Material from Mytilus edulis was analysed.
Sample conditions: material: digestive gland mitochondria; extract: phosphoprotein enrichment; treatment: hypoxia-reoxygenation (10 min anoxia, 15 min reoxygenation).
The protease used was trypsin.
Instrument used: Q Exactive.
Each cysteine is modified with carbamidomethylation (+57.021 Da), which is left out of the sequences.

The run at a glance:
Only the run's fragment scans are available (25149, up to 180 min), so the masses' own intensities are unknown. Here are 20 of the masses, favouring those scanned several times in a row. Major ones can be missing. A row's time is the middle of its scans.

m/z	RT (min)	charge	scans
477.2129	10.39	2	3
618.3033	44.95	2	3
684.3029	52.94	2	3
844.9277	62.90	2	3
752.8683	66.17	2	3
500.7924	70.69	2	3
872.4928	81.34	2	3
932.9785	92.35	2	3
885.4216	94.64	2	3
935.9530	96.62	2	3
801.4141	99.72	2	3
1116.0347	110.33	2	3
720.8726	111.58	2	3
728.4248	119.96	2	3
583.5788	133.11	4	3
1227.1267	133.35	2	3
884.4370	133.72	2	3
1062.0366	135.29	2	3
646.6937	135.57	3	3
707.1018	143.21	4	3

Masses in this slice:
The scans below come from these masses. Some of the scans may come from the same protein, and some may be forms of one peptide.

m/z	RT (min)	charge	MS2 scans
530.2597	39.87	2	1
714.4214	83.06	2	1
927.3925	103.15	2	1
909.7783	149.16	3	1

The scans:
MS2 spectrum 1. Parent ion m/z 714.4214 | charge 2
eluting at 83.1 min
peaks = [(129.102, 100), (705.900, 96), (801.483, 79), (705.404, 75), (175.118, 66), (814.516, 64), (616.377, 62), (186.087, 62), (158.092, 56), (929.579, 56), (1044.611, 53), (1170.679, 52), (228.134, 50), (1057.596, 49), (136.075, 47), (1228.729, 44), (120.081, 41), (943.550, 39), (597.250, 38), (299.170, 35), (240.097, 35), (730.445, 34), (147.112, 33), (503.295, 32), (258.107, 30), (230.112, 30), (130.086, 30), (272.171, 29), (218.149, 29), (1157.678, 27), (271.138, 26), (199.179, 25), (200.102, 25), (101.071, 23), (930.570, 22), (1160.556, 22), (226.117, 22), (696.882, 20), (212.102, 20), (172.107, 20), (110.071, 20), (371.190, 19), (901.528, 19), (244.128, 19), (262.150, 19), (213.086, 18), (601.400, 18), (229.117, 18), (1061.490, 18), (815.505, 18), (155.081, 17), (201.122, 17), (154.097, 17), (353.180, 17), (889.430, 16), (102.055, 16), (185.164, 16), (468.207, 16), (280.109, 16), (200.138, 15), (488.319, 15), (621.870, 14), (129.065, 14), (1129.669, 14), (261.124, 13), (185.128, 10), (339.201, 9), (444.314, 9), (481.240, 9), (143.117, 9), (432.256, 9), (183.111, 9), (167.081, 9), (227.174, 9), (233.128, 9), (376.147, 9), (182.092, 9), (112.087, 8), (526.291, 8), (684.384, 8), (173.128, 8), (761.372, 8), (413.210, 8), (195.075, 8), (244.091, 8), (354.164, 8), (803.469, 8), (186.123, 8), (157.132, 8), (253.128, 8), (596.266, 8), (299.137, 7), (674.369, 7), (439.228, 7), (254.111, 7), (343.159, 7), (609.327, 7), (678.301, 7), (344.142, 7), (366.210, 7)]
Marked peaks: {"101.071": "a1", "102.055": "immonium E", "112.087": "immonium R-NH3", "158.092": "y1-NH3", "172.107": "a2", "175.118": "y1", "182.092": "b2-H2O", "200.102": "b2", "253.128": "b3-H2O", "254.111": "b3-NH3", "262.150": "y2", "271.138": "b3", "366.210": "b4-H2O", "371.190": "internal-AALD", "481.240": "b5-H2O", "488.319": "y4", "601.400": "y5", "609.327": "b6-H2O", "705.404": "parent-H2O++", "705.900": "parent-NH3++", "730.445": "y6", "801.483": "y7", "929.579": "y8", "1044.611": "y9", "1157.678": "y10", "1228.729": "y11"}
Matches:
  QAALDKAELLLSR	90%

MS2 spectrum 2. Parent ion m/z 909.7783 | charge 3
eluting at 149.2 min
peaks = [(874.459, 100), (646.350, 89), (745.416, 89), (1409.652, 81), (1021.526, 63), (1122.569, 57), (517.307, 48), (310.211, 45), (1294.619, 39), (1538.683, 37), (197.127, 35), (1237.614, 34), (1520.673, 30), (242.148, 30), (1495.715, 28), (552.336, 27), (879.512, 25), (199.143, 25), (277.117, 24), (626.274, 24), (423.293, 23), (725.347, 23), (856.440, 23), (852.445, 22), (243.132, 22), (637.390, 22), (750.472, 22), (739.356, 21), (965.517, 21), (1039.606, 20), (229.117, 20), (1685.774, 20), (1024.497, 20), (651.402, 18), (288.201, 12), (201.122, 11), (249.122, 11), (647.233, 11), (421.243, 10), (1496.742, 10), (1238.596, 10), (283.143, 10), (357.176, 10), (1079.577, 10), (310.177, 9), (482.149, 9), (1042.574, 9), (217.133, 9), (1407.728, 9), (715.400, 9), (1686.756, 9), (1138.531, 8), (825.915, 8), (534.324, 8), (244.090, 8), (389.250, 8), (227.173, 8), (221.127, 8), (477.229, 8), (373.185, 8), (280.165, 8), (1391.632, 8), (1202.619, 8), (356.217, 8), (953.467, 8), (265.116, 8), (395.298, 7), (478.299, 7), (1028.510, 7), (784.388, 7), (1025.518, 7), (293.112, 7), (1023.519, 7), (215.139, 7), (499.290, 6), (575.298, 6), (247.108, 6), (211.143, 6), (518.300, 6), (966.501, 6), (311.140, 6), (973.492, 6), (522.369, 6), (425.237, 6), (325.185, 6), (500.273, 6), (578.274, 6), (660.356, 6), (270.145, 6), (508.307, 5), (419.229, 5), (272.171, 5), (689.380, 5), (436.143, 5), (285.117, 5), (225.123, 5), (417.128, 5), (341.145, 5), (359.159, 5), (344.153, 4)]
Marked peaks: {"197.127": "internal-PV", "199.143": "b2", "201.122": "internal-VE-CO", "215.139": "internal-TL", "221.127": "internal-TF-CO", "225.123": "internal-LE-H2O", "227.173": "internal-LL", "229.117": "internal-VE", "243.132": "internal-LE", "249.122": "internal-TF", "265.116": "internal-EY-CO", "277.117": "internal-FE", "283.143": "internal-YF-CO", "288.201": "y2", "293.112": "internal-EY", "310.177": "b3-H2O", "310.211": "internal-PVL", "311.140": "internal-YF", "356.217": "internal-LLE", "357.176": "internal-VEQ", "389.250": "y3", "423.293": "internal-PVLL", "425.237": "b4", "477.229": "internal-TFEV", "499.290": "y4-H2O", "517.307": "y4", "552.336": "internal-PVLLE", "637.390": "b6", "646.350": "y5", "715.400": "internal-PVLLEY", "745.416": "y6", "750.472": "b7", "856.440": "y7-H2O", "874.459": "y7", "879.512": "b8", "1021.526": "y8", "1042.574": "b9", "1122.569": "y9", "1237.614": "y10", "1294.619": "y11", "1391.632": "y12-H2O", "1409.652": "y12", "1520.673": "y13-H2O", "1538.683": "y13", "1685.774": "y14"}
Matches:
  VVEPVLLEYFEN(deam)GDTFEVEQTLR	99%

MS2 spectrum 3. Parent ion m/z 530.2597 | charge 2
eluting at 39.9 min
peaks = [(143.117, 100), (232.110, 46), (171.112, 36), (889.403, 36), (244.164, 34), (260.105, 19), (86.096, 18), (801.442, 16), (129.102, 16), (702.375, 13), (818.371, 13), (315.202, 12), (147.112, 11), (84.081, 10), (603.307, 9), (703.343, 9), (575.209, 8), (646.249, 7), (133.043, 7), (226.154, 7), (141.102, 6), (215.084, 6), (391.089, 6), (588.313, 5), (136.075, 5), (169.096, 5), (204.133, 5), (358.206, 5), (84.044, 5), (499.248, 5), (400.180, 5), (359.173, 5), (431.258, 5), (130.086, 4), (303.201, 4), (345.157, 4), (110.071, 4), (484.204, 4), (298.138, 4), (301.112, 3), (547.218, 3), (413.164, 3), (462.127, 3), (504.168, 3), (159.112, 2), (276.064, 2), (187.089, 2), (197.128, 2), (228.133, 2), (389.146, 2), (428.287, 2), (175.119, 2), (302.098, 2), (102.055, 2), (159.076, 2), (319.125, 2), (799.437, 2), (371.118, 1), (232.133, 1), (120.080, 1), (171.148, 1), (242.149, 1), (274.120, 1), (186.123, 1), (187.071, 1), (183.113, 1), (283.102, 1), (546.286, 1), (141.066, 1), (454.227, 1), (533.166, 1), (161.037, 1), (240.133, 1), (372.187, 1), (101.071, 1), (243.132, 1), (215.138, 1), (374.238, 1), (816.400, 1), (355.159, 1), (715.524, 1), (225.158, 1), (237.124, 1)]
Marked peaks: {"84.081": "immonium K-NH3", "86.096": "immonium L/I", "129.102": "y1-H2O", "130.086": "y1-NH3", "133.043": "immonium C(cam)", "141.102": "internal-AP-CO", "143.117": "a2", "147.112": "y1", "159.076": "internal-AD-CO", "169.096": "internal-AP", "171.112": "b2", "187.071": "internal-AD", "226.154": "y2-H2O", "242.149": "b3", "244.164": "y2", "274.120": "internal-CL", "276.064": "internal-DC", "302.098": "internal-ADD", "315.202": "y3", "345.157": "internal-CLA", "389.146": "internal-DCL", "391.089": "internal-DDC", "428.287": "y4", "462.127": "internal-ADDC", "588.313": "y5", "703.343": "y6", "818.371": "y7", "889.403": "y8"}
Matches:
  AVADDCLAPK	99%
Likely interfering peptide: CVVVGDGAVGK [z=2] - y2 204.133, b2 260.105, y3 303.201, b3 359.173, y4 374.238, y5 431.258, y6 546.286, y7 603.307, y8 702.375, y9 801.442

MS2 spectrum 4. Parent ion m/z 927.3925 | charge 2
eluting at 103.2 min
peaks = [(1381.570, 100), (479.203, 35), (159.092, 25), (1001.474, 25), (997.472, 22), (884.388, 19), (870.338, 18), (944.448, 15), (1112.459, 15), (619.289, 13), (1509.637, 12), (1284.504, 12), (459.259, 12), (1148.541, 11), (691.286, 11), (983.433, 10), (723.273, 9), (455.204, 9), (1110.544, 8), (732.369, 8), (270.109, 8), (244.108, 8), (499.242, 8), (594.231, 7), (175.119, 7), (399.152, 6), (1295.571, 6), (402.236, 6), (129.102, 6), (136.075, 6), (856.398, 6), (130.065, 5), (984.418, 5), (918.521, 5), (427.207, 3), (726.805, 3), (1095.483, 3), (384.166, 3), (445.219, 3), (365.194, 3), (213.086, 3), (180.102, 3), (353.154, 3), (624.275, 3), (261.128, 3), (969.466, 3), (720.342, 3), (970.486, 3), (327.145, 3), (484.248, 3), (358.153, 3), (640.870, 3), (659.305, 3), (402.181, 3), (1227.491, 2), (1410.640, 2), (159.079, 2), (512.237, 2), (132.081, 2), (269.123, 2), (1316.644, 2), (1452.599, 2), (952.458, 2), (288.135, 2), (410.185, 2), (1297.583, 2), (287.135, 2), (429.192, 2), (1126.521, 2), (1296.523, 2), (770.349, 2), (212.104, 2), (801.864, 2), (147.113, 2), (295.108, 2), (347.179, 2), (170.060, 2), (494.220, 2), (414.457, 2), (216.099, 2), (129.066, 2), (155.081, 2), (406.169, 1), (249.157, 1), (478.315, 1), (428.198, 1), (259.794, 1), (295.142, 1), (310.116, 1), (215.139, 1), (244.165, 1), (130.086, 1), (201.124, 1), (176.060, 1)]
Marked peaks: {"129.066": "internal-GA", "155.081": "internal-PG", "159.079": "b2", "159.092": "immonium W", "175.119": "y1", "244.108": "internal-WG", "270.109": "internal-PGD", "288.135": "internal-TW", "327.145": "b3-H2O", "384.166": "b4-H2O", "399.152": "internal-PGDE", "402.181": "b4", "455.204": "b5-H2O", "479.203": "y4", "512.237": "internal-PGDEL", "594.231": "y5", "659.305": "internal-PGDELF", "691.286": "y12++", "723.273": "y6", "726.805": "y13++", "870.338": "y7", "983.433": "y8", "1112.459": "y9", "1227.491": "y10", "1284.504": "y11", "1381.570": "y12", "1452.599": "y13", "1509.637": "y14"}
Matches:
  GTWGAPGDELFEDGSCR	99%

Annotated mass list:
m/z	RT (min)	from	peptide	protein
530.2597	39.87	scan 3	AVADDCLAPK	Programmed cell death protein 4 (A0A8S3T5C1)
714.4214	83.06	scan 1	QAALDKAELLLSR	Programmed cell death protein 4 (A0A8S3T5C1)
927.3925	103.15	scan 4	GTWGAPGDELFEDGSCR	Programmed cell death protein 4 (A0A8S3T5C1)
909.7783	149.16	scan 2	VVEPVLLEYFEN(deam)GDTFEVEQTLR	Programmed cell death protein 4 (A0A8S3T5C1)

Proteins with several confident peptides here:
- Scans 1, 2, 3 and 4: 4 peptides of Programmed cell death protein 4 (MEDL_41534, A0A8S3T5C1). These scans cover residues 153-169, 201-223, 303-312 and 327-339 of its 524 residues.